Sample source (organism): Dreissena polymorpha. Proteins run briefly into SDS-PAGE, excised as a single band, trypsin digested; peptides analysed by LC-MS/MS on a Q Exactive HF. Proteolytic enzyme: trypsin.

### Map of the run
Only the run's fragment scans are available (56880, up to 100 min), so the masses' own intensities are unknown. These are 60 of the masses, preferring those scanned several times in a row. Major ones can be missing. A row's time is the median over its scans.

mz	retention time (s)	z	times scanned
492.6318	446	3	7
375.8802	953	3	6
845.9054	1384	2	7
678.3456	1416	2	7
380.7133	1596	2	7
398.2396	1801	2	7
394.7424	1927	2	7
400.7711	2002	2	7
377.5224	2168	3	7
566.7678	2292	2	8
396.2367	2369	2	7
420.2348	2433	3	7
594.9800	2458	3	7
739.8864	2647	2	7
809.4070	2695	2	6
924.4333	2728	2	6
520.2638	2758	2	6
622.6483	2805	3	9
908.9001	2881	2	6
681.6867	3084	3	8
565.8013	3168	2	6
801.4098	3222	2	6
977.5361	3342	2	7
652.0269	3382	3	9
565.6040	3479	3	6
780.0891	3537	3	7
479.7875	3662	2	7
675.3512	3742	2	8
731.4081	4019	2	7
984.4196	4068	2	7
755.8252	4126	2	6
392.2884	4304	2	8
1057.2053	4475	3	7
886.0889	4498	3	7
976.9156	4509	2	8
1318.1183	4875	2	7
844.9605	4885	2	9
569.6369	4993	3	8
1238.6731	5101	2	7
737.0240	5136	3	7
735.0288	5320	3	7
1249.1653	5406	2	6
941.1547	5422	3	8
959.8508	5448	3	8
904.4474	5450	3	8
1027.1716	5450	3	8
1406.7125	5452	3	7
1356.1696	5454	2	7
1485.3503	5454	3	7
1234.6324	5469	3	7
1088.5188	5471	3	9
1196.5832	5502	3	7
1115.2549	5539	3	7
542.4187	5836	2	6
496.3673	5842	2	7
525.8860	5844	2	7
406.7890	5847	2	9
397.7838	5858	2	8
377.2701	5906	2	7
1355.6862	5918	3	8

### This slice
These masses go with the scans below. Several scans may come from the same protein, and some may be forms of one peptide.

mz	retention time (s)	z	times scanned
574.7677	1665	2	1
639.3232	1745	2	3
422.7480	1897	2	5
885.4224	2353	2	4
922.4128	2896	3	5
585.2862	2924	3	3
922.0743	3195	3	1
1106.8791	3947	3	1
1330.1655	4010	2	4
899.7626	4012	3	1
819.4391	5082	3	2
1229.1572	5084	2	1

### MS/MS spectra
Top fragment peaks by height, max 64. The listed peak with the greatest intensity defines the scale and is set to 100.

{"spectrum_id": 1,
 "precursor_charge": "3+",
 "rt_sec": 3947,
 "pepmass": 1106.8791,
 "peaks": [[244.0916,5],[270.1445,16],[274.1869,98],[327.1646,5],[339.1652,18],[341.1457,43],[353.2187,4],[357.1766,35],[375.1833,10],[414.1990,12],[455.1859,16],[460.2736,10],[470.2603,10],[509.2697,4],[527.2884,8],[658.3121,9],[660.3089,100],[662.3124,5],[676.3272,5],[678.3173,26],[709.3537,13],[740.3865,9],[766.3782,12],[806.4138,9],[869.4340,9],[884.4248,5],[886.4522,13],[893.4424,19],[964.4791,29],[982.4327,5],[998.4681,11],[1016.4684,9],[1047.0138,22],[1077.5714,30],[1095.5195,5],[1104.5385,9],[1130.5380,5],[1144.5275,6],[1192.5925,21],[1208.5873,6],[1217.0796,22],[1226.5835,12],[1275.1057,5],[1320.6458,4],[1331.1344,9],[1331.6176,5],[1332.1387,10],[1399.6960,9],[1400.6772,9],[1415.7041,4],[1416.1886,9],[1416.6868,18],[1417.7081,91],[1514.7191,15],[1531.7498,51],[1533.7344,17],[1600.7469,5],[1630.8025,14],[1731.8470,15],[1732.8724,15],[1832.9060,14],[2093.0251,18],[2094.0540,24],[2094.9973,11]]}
Best hit: LSSSIGINNPENPYTTVNPQDIASKW[+15.9949]SDVR 0.70
Source protein: F-actin cross-linking protein (DPMN_090261, A0A9D4KXE1), if the peptide is right
Peak annotations:
274.1869 → y(2)
678.3173 → y(5)
806.4138 → y(6)
893.4424 → y(7)
964.4791 → y(8)
1077.5714 → y(9)
1192.5925 → y(10)
1320.6458 → y(11)
1417.7081 → y(12)
709.3537 → y(12) 2+
1531.7498 → y(13)
766.3782 → y(13) 2+
1630.8025 → y(14)
1731.8470 → y(15)
1832.9060 → y(16)
2093.0251 → y(18)
1047.0138 → y(18) 2+
1217.0796 → y(21) 2+
1331.1344 → y(23) 2+
1416.1886 → y(25) 2+
375.1833 → b(4)
886.4522 → b(9)
1226.5835 → b(12)
660.3089 → y(5)-H2O
1399.6960 → y(12)-H2O
1400.6772 → y(12)-NH3
1514.7191 → y(13)-NH3
270.1445 → b(3)-H2O
357.1766 → b(4)-H2O
470.2603 → b(5)-H2O
527.2884 → b(6)-H2O
869.4340 → b(9)-NH3
1095.5195 → b(11)-NH3
1208.5873 → b(12)-H2O
244.0916 → internal-EN
341.1457 → internal-NPE
455.1859 → internal-NNPE
676.3272 → internal-PYTTVN
1416.6868 → y(25) 2+ isotope

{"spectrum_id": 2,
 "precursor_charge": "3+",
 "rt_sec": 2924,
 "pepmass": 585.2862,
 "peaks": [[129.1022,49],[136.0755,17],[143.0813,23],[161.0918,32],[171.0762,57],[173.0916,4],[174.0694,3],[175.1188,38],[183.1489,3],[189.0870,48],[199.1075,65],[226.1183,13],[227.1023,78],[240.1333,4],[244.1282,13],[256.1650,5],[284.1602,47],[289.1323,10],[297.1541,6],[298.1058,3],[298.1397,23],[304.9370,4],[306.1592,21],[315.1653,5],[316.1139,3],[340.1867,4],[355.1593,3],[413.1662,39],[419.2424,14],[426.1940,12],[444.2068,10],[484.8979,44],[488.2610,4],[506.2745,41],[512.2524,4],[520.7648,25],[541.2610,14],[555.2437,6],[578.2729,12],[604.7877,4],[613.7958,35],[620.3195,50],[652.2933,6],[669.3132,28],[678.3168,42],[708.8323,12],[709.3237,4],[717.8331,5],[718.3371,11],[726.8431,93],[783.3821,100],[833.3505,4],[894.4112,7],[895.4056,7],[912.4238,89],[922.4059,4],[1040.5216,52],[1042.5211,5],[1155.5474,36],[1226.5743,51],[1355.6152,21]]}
Best hit: STLPEADKEYNSIMR 0.99
Source protein: F-actin cross-linking protein (DPMN_090261, A0A9D4KXE1)
Peak annotations:
175.1188 → y(1)
306.1592 → y(2)
419.2424 → y(3)
506.2745 → y(4)
620.3195 → y(5)
783.3821 → y(6)
912.4238 → y(7)
1040.5216 → y(8)
520.7648 → y(8) 2+
1155.5474 → y(9)
578.2729 → y(9) 2+
1226.5743 → y(10)
613.7958 → y(10) 2+
1355.6152 → y(11)
678.3168 → y(11) 2+
726.8431 → y(12) 2+
484.8979 → y(12) 3+
189.0870 → b(2)
289.1323 → y(2)-NH3
488.2610 → y(4)-H2O
894.4112 → y(7)-H2O
895.4056 → y(7)-NH3
512.2524 → y(8)-NH3 2+
604.7877 → y(10)-H2O 2+
669.3132 → y(11)-H2O 2+
717.8331 → y(12)-H2O 2+
171.0762 → b(2)-H2O
284.1602 → b(3)-H2O
161.0918 → a(2)
199.1075 → internal-PE-CO
227.1023 → internal-PE
244.1282 → internal-DK
298.1058 → internal-EAD-H2O
298.1397 → internal-PEA
315.1653 → internal-ADK
316.1139 → internal-EAD
340.1867 → internal-LPE
413.1662 → internal-PEAD
444.2068 → internal-EADK
541.2610 → internal-PEADK
136.0755 → Y immonium

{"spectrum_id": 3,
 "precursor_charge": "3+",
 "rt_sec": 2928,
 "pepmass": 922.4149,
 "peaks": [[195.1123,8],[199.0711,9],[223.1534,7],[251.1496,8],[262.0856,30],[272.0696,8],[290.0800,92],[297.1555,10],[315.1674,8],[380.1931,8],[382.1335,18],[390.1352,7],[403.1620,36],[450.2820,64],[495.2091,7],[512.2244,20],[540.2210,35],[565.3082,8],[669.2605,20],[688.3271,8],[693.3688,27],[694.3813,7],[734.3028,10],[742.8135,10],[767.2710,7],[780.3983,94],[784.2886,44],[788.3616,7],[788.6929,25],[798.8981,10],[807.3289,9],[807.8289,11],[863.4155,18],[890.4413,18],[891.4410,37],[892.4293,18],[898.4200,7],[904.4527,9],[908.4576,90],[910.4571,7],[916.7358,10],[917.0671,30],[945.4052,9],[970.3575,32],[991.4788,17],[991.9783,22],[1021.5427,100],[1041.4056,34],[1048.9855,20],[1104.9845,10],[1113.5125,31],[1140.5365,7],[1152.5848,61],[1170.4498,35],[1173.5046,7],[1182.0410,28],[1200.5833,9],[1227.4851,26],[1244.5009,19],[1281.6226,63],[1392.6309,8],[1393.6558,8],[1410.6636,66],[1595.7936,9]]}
Best hit: C[+57.0215]EIHEDWAEGKEEMLQSQDFKR 0.99
Source protein: F-actin cross-linking protein (DPMN_090261, A0A9D4KXE1)
Peak annotations:
450.2820 → y(3)
565.3082 → y(4)
693.3688 → y(5)
780.3983 → y(6)
908.4576 → y(7)
1021.5427 → y(8)
1152.5848 → y(9)
1281.6226 → y(10)
1410.6636 → y(11)
1595.7936 → y(13)
898.4200 → y(15) 2+
991.4788 → y(16) 2+
1048.9855 → y(17) 2+
1113.5125 → y(18) 2+
1182.0410 → y(19) 2+
788.3616 → y(19) 3+
290.0800 → b(2)
403.1620 → b(3)
540.2210 → b(4)
669.2605 → b(5)
784.2886 → b(6)
970.3575 → b(7)
1041.4056 → b(8)
1170.4498 → b(9)
1227.4851 → b(10)
742.8135 → b(12) 2+
807.3289 → b(13) 2+
890.4413 → y(7)-H2O
891.4410 → y(7)-NH3
1392.6309 → y(11)-H2O
1393.6558 → y(11)-NH3
1104.9845 → y(18)-NH3 2+
1173.5046 → y(19)-NH3 2+
272.0696 → b(2)-H2O
734.3028 → b(12)-NH3 2+
262.0856 → a(2)
512.2244 → a(4)
916.7358 → p-NH3 3+
223.1534 → internal-IH-CO
251.1496 → internal-IH
297.1555 → internal-EGK-H2O
315.1674 → internal-EGK
380.1931 → internal-EIH
382.1335 → internal-HED
390.1352 → internal-EEM
807.8289 → b(13) 2+ isotope
917.0671 → p-NH3 3+ isotope
991.9783 → y(16) 2+ isotope

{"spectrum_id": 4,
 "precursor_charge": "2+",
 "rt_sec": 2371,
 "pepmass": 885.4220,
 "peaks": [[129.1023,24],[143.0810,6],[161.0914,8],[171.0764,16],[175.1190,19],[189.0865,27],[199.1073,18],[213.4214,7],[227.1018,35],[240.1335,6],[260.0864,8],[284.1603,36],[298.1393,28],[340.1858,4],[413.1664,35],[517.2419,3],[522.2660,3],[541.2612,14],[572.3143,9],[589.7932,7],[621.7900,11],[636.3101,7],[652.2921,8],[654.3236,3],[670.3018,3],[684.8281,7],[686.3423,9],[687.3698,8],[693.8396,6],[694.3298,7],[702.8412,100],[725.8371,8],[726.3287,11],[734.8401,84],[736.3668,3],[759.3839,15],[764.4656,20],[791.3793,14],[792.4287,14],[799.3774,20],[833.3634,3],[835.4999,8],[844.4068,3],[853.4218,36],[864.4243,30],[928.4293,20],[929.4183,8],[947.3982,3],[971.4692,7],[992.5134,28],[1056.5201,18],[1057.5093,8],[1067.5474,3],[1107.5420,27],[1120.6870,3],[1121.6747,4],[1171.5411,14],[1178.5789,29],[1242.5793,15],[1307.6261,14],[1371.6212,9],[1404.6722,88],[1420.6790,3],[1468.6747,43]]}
Relative to scan 2, the neutral mass is about 15.99 Da heavier. Recurring here: scan 2's b(2) and y(1). Moved by the same mass: that scan's y(4) to 522.2660, y(5) to 636.3101, y(6) to 799.3774, y(8) to 1056.5201, y(9) to 1171.5411.
Best hit: STLPEADKEYNSIM[+15.9949]R 0.99
Source protein: F-actin cross-linking protein (DPMN_090261, A0A9D4KXE1)
Peak annotations:
175.1190 → y(1)
522.2660 → y(4)
636.3101 → y(5)
799.3774 → y(6)
1056.5201 → y(8)
1171.5411 → y(9)
1242.5793 → y(10)
621.7900 → y(10) 2+
1371.6212 → y(11)
1468.6747 → y(12)
734.8401 → y(12) 2+
791.3793 → y(13) 2+
189.0865 → b(2)
971.4692 → b(9)
572.3143 → y(5)-CH4SO
864.4243 → y(7)-CH4SO
992.5134 → y(8)-CH4SO
1107.5420 → y(9)-CH4SO
1178.5789 → y(10)-CH4SO
589.7932 → y(10)-CH4SO 2+
1307.6261 → y(11)-CH4SO
1404.6722 → y(12)-CH4SO
702.8412 → y(12)-CH4SO 2+
725.8371 → y(12)-H2O 2+
726.3287 → y(12)-NH3 2+
759.3839 → y(13)-CH4SO 2+
171.0764 → b(2)-H2O
284.1603 → b(3)-H2O
161.0914 → a(2)
853.4218 → p-CH4SO 2+
298.1393 → internal-PEA
340.1858 → internal-LPE
413.1664 → internal-PEAD
541.2612 → internal-PEADK
670.3018 → internal-PEADKE

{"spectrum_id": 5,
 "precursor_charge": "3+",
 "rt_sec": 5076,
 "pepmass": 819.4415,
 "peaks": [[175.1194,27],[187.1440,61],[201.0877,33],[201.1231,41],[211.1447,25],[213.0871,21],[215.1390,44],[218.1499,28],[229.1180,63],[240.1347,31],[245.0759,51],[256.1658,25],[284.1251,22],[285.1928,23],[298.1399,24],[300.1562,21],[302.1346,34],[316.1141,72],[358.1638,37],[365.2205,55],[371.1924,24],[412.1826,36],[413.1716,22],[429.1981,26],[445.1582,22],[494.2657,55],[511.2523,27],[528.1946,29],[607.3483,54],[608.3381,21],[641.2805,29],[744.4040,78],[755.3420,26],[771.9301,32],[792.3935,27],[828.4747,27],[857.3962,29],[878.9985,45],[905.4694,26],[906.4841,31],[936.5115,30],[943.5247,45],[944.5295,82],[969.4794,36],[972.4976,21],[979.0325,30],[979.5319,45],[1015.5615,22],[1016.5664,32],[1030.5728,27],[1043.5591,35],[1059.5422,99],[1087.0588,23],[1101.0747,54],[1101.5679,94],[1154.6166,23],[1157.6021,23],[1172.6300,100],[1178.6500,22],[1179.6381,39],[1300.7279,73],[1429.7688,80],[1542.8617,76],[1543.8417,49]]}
Best hit: AALDEAETILEKIDSLHLEFAK 0.90
Source protein: F-actin cross-linking protein (DPMN_090261, A0A9D4KXE1)
Peak annotations:
218.1499 → y(2)
365.2205 → y(3)
494.2657 → y(4)
607.3483 → y(5)
744.4040 → y(6)
944.5295 → y(8)
1059.5422 → y(9)
1172.6300 → y(10)
1300.7279 → y(11)
1429.7688 → y(12)
1542.8617 → y(13)
771.9301 → y(13) 2+
828.4747 → y(14) 2+
878.9985 → y(15) 2+
943.5247 → y(16) 2+
979.0325 → y(17) 2+
1043.5591 → y(18) 2+
1101.0747 → y(19) 2+
1157.6021 → y(20) 2+
256.1658 → b(3)
371.1924 → b(4)
201.1231 → y(2)-NH3
1154.6166 → y(10)-H2O
187.1440 → internal-TI-CO
201.0877 → internal-EA
215.1390 → internal-TI
229.1180 → internal-LD
245.0759 → internal-DE
284.1251 → internal-AET-H2O
300.1562 → internal-ALD
302.1346 → internal-AET
316.1141 → internal-DEA
358.1638 → internal-LDE
429.1981 → internal-ALDE
445.1582 → internal-DEAE
979.5319 → y(17) 2+ isotope
1101.5679 → y(19) 2+ isotope

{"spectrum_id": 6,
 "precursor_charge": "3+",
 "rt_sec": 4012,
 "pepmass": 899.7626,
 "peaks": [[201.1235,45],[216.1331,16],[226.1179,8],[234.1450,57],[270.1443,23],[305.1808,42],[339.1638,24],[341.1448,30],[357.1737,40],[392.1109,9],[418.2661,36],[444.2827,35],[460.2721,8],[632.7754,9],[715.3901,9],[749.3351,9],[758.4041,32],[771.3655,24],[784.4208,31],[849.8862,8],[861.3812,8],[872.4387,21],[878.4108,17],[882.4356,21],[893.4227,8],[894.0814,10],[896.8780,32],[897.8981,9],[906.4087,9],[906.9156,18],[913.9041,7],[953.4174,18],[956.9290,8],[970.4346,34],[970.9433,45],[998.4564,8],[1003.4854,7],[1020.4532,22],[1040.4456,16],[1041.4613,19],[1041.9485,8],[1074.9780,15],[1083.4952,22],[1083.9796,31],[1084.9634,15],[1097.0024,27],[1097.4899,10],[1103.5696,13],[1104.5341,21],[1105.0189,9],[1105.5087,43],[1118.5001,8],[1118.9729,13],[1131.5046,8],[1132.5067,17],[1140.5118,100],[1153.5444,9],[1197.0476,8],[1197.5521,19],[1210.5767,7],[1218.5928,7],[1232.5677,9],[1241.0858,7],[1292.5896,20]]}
Best hit: LSSSIGINNPENPYTTVNPQDIASK, carrying a calcium ion in place of two protons (+37.947 Da) at an undetermined site 0.40
Source protein: F-actin cross-linking protein (DPMN_090261, A0A9D4KXE1), if the peptide is right
Peak annotations:
234.1450 → y(2)
305.1808 → y(3)
418.2661 → y(4)
758.4041 → y(7)
906.4087 → y(16) 2+
1020.4532 → y(18) 2+
1105.5087 → y(20) 2+
1292.5896 → y(24) 2+
201.1235 → b(2)
216.1331 → y(2)-H2O
897.8981 → y(16)-NH3 2+
1097.0024 → y(20)-NH3 2+
1153.5444 → y(21)-NH3 2+
1197.0476 → y(22)-NH3 2+
270.1443 → b(3)-H2O
357.1737 → b(4)-H2O
894.0814 → p-NH3 3+
341.1448 → internal-PQD
906.9156 → y(16) 2+ isotope
1197.5521 → y(22)-NH3 2+ isotope

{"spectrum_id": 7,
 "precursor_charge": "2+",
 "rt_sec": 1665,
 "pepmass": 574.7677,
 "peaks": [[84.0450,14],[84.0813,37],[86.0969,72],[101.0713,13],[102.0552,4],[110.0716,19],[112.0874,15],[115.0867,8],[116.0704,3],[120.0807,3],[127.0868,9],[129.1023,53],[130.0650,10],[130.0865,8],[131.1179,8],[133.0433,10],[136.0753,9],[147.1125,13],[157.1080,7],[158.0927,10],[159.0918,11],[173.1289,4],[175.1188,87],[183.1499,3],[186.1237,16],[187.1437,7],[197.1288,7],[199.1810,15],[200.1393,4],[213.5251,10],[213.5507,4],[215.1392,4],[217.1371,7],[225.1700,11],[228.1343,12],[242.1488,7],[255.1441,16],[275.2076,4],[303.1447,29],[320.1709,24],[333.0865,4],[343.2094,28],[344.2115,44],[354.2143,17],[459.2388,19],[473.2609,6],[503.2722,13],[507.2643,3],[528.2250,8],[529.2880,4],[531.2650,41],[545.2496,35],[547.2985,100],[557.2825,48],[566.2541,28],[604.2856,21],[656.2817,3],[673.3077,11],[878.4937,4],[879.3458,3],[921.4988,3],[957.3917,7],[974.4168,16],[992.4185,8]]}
Best hit: RIC[+57.0215]DQWDR 0.98
Source protein: F-actin cross-linking protein (DPMN_090261, A0A9D4KXE1)
Peak annotations:
175.1188 → y(1)
604.2856 → y(4)
879.3458 → y(6)
992.4185 → y(7)
545.2496 → b(4)
673.3077 → b(5)
974.4168 → b(7)
157.1080 → y(1)-H2O
158.0927 → y(1)-NH3
528.2250 → b(4)-NH3
656.2817 → b(5)-NH3
957.3917 → b(7)-NH3
566.2541 → p-NH3 2+
84.0450 → Q-NH3 immonium
86.0969 → L/I immonium
101.0713 → Q immonium
112.0874 → R-NH3 immonium
133.0433 → C(cam) immonium
159.0918 → W immonium

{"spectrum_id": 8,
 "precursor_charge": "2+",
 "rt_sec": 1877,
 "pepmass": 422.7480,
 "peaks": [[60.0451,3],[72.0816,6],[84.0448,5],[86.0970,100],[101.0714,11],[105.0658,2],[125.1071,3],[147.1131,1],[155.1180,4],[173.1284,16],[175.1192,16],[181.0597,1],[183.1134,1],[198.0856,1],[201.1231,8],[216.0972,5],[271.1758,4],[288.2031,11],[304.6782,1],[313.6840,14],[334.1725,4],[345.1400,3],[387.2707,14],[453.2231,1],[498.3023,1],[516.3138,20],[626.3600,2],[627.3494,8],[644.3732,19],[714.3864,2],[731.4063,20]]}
Best hit: LSQEVLR 0.98
Source protein: F-actin cross-linking protein (DPMN_090261, A0A9D4KXE1)
Peak annotations:
175.1192 → y(1)
288.2031 → y(2)
387.2707 → y(3)
516.3138 → y(4)
644.3732 → y(5)
731.4063 → y(6)
201.1231 → b(2)
271.1758 → y(2)-NH3
498.3023 → y(4)-H2O
626.3600 → y(5)-H2O
627.3494 → y(5)-NH3
313.6840 → y(5)-H2O 2+
183.1134 → b(2)-H2O
173.1284 → a(2)
198.0856 → internal-SQ-H2O
216.0972 → internal-SQ
345.1400 → internal-SQE
60.0451 → S immonium
72.0816 → V immonium
84.0448 → E-H2O immonium
86.0970 → L/I immonium
101.0714 → Q immonium

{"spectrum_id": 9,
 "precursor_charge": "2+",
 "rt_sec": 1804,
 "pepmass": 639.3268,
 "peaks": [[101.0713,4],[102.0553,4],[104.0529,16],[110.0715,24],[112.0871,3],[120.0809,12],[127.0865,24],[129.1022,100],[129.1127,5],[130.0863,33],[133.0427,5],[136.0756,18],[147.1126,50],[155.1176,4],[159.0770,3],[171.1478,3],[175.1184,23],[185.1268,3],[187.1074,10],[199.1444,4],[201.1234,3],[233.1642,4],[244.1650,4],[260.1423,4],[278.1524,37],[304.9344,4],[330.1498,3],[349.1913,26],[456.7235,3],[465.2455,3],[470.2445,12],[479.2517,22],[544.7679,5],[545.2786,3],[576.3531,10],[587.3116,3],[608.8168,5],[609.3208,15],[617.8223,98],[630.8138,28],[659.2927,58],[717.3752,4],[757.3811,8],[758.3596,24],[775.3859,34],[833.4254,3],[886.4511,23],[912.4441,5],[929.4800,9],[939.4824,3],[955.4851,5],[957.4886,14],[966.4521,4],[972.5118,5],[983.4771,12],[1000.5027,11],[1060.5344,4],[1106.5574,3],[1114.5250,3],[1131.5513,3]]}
Best hit: C[+57.0215]RLNDVK[+43.0058]AMK 0.90
Source protein: F-actin cross-linking protein (DPMN_090261, A0A9D4KXE1)
Peak annotations:
147.1126 → y(1)
278.1524 → y(2)
349.1913 → y(3)
659.2927 → b(5)
330.1498 → b(5) 2+
758.3596 → b(6)
1000.5027 → b(8)
1131.5513 → b(9)
129.1022 → y(1)-H2O
130.0863 → y(1)-NH3
260.1423 → y(2)-H2O
912.4441 → b(7)-NH3
456.7235 → b(7)-NH3 2+
983.4771 → b(8)-NH3
1114.5250 → b(9)-NH3
133.0427 → a(1)
630.8138 → p-NH3 2+
104.0529 → M immonium
112.0871 → R-NH3 immonium
129.1127 → R immonium

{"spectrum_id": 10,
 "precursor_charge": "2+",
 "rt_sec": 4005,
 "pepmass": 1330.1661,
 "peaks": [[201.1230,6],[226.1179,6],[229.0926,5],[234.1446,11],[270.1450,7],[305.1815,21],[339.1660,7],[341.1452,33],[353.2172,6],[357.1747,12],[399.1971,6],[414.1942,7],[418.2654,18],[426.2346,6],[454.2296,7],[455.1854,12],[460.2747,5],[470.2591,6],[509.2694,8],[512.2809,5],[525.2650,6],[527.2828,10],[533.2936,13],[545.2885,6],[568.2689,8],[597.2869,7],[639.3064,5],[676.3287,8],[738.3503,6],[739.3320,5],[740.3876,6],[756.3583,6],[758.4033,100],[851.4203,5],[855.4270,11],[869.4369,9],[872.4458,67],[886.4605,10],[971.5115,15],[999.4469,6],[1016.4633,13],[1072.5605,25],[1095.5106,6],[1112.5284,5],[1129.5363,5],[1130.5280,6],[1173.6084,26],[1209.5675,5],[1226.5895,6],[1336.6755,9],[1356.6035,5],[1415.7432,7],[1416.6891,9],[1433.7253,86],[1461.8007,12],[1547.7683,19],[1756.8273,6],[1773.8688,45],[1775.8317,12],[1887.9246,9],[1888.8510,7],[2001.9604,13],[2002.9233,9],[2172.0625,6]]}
Best hit: LSSSIGINNPENPYTTVNPQDIASK 0.99
Source protein: F-actin cross-linking protein (DPMN_090261, A0A9D4KXE1)
Peak annotations:
234.1446 → y(2)
305.1815 → y(3)
418.2654 → y(4)
533.2936 → y(5)
758.4033 → y(7)
872.4458 → y(8)
971.5115 → y(9)
1072.5605 → y(10)
1173.6084 → y(11)
1336.6755 → y(12)
1433.7253 → y(13)
1547.7683 → y(14)
1773.8688 → y(16)
2001.9604 → y(18)
2172.0625 → y(20)
201.1230 → b(2)
545.2885 → b(6)
886.4605 → b(9)
1226.5895 → b(12)
740.3876 → y(7)-H2O
855.4270 → y(8)-NH3
1416.6891 → y(13)-NH3
1756.8273 → y(16)-NH3
270.1450 → b(3)-H2O
357.1747 → b(4)-H2O
470.2591 → b(5)-H2O
527.2828 → b(6)-H2O
869.4369 → b(9)-NH3
1209.5675 → b(12)-NH3
226.1179 → internal-PQ
229.0926 → internal-NN
341.1452 → internal-NPE
399.1971 → internal-GINN
454.2296 → internal-PQDI
455.1854 → internal-NNPE
525.2650 → internal-PQDIA
676.3287 → internal-PYTTVN

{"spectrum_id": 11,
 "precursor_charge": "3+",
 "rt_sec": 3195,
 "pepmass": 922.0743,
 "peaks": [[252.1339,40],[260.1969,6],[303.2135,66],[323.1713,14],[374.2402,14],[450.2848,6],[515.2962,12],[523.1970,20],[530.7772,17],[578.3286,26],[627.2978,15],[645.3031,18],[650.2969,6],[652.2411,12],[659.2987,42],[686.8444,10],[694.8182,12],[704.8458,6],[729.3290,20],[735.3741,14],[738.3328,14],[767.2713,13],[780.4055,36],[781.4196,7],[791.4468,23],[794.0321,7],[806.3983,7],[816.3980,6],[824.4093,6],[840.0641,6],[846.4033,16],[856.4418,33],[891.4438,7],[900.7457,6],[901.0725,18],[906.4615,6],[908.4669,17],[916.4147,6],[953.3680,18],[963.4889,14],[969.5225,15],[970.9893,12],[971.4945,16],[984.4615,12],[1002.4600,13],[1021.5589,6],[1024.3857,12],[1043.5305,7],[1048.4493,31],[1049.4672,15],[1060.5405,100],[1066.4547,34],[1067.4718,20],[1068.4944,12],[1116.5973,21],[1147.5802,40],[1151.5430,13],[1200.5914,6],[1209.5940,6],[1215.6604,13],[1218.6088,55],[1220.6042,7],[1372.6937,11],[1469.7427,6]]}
Best hit: C[+39.9949]EIHEDWAEGKEEM[+15.9949]LQSQDFKR 0.35
Source protein: F-actin cross-linking protein (DPMN_090261, A0A9D4KXE1), if the peptide is right
Peak annotations:
303.2135 → y(2)
450.2848 → y(3)
780.4055 → y(6)
908.4669 → y(7)
1021.5589 → y(8)
806.3983 → y(13) 2+
523.1970 → b(4)
652.2411 → b(5)
767.2713 → b(6)
953.3680 → b(7)
1024.3857 → b(8)
891.4438 → y(7)-NH3
1151.5430 → y(9)-NH3
704.8458 → y(11)-H2O 2+
900.7457 → p-CH4SO 3+
916.4147 → p-NH3 3+
901.0725 → p-CH4SO 3+ isotope

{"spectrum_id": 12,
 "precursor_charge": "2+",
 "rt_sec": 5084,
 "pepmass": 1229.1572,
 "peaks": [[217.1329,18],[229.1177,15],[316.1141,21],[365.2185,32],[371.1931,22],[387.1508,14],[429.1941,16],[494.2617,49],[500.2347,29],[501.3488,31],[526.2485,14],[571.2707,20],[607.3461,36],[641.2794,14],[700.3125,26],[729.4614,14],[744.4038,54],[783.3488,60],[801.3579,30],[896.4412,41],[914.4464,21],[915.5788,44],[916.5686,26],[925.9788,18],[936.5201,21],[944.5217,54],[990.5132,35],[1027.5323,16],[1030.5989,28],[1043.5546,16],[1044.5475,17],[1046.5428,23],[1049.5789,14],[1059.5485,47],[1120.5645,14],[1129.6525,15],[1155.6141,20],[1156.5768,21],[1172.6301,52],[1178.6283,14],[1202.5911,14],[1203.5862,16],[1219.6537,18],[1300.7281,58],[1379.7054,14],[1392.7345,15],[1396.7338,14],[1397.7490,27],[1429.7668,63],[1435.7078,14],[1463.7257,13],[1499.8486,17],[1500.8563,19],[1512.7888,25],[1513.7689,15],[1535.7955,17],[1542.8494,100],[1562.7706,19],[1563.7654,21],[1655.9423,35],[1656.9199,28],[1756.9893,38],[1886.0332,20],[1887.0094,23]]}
Best hit: AALDEAETILEKIDSLHLEFAK selected as M+1 0.99
Source protein: F-actin cross-linking protein (DPMN_090261, A0A9D4KXE1)
Peak annotations:
365.2185 → y(3)
494.2617 → y(4)
607.3461 → y(5)
744.4038 → y(6)
944.5217 → y(8)
1059.5485 → y(9)
1172.6301 → y(10)
1300.7281 → y(11)
1429.7668 → y(12)
1542.8494 → y(13)
1655.9423 → y(14)
1756.9893 → y(15)
1886.0332 → y(16)
1043.5546 → y(18) 2+
371.1931 → b(4)
500.2347 → b(5)
571.2707 → b(6)
700.3125 → b(7)
801.3579 → b(8)
914.4464 → b(9)
1027.5323 → b(10)
1156.5768 → b(11)
1397.7490 → b(13)
1512.7888 → b(14)
1046.5428 → b(19) 2+
783.3488 → b(8)-H2O
896.4412 → b(9)-H2O
1219.6537 → p-H2O 2+
229.1177 → internal-LD
316.1141 → internal-DEA

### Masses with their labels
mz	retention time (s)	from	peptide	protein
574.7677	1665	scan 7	RIC[+57.0215]DQWDR	F-actin cross-linking protein (A0A9D4KXE1)
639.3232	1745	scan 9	C[+57.0215]RLNDVK[+43.0058]AMK	F-actin cross-linking protein (A0A9D4KXE1)
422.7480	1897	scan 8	LSQEVLR	F-actin cross-linking protein (A0A9D4KXE1)
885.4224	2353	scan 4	STLPEADKEYNSIM[+15.9949]R	F-actin cross-linking protein (A0A9D4KXE1)
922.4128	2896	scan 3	C[+57.0215]EIHEDWAEGKEEMLQSQDFKR	F-actin cross-linking protein (A0A9D4KXE1)
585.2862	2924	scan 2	STLPEADKEYNSIMR	F-actin cross-linking protein (A0A9D4KXE1)
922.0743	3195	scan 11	C[+39.9949]EIHEDWAEGKEEM[+15.9949]LQSQDFKR (only a guess)	F-actin cross-linking protein (A0A9D4KXE1), if the peptide is right
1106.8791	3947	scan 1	LSSSIGINNPENPYTTVNPQDIASKW[+15.9949]SDVR (uncertain)	F-actin cross-linking protein (A0A9D4KXE1), if the peptide is right
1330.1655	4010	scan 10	LSSSIGINNPENPYTTVNPQDIASK	F-actin cross-linking protein (A0A9D4KXE1)
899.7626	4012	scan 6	LSSSIGINNPENPYTTVNPQDIASK and a calcium ion in place of two protons (+37.947 Da), position not fixed by the fragments (only a guess)	F-actin cross-linking protein (A0A9D4KXE1), if the peptide is right
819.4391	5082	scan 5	AALDEAETILEKIDSLHLEFAK	F-actin cross-linking protein (A0A9D4KXE1)
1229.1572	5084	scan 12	AALDEAETILEKIDSLHLEFAK selected as M+1	F-actin cross-linking protein (A0A9D4KXE1)

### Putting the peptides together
- Scans 2, 3, 4, 5, 7, 8, 9, 10 and 12: 7 peptides of F-actin cross-linking protein (DPMN_090261, A0A9D4KXE1). These scans cover residues 402-433, 477-484, 494-515 and 555-601 of its 927 residues. Scans 1, 6 and 11 may belong here too.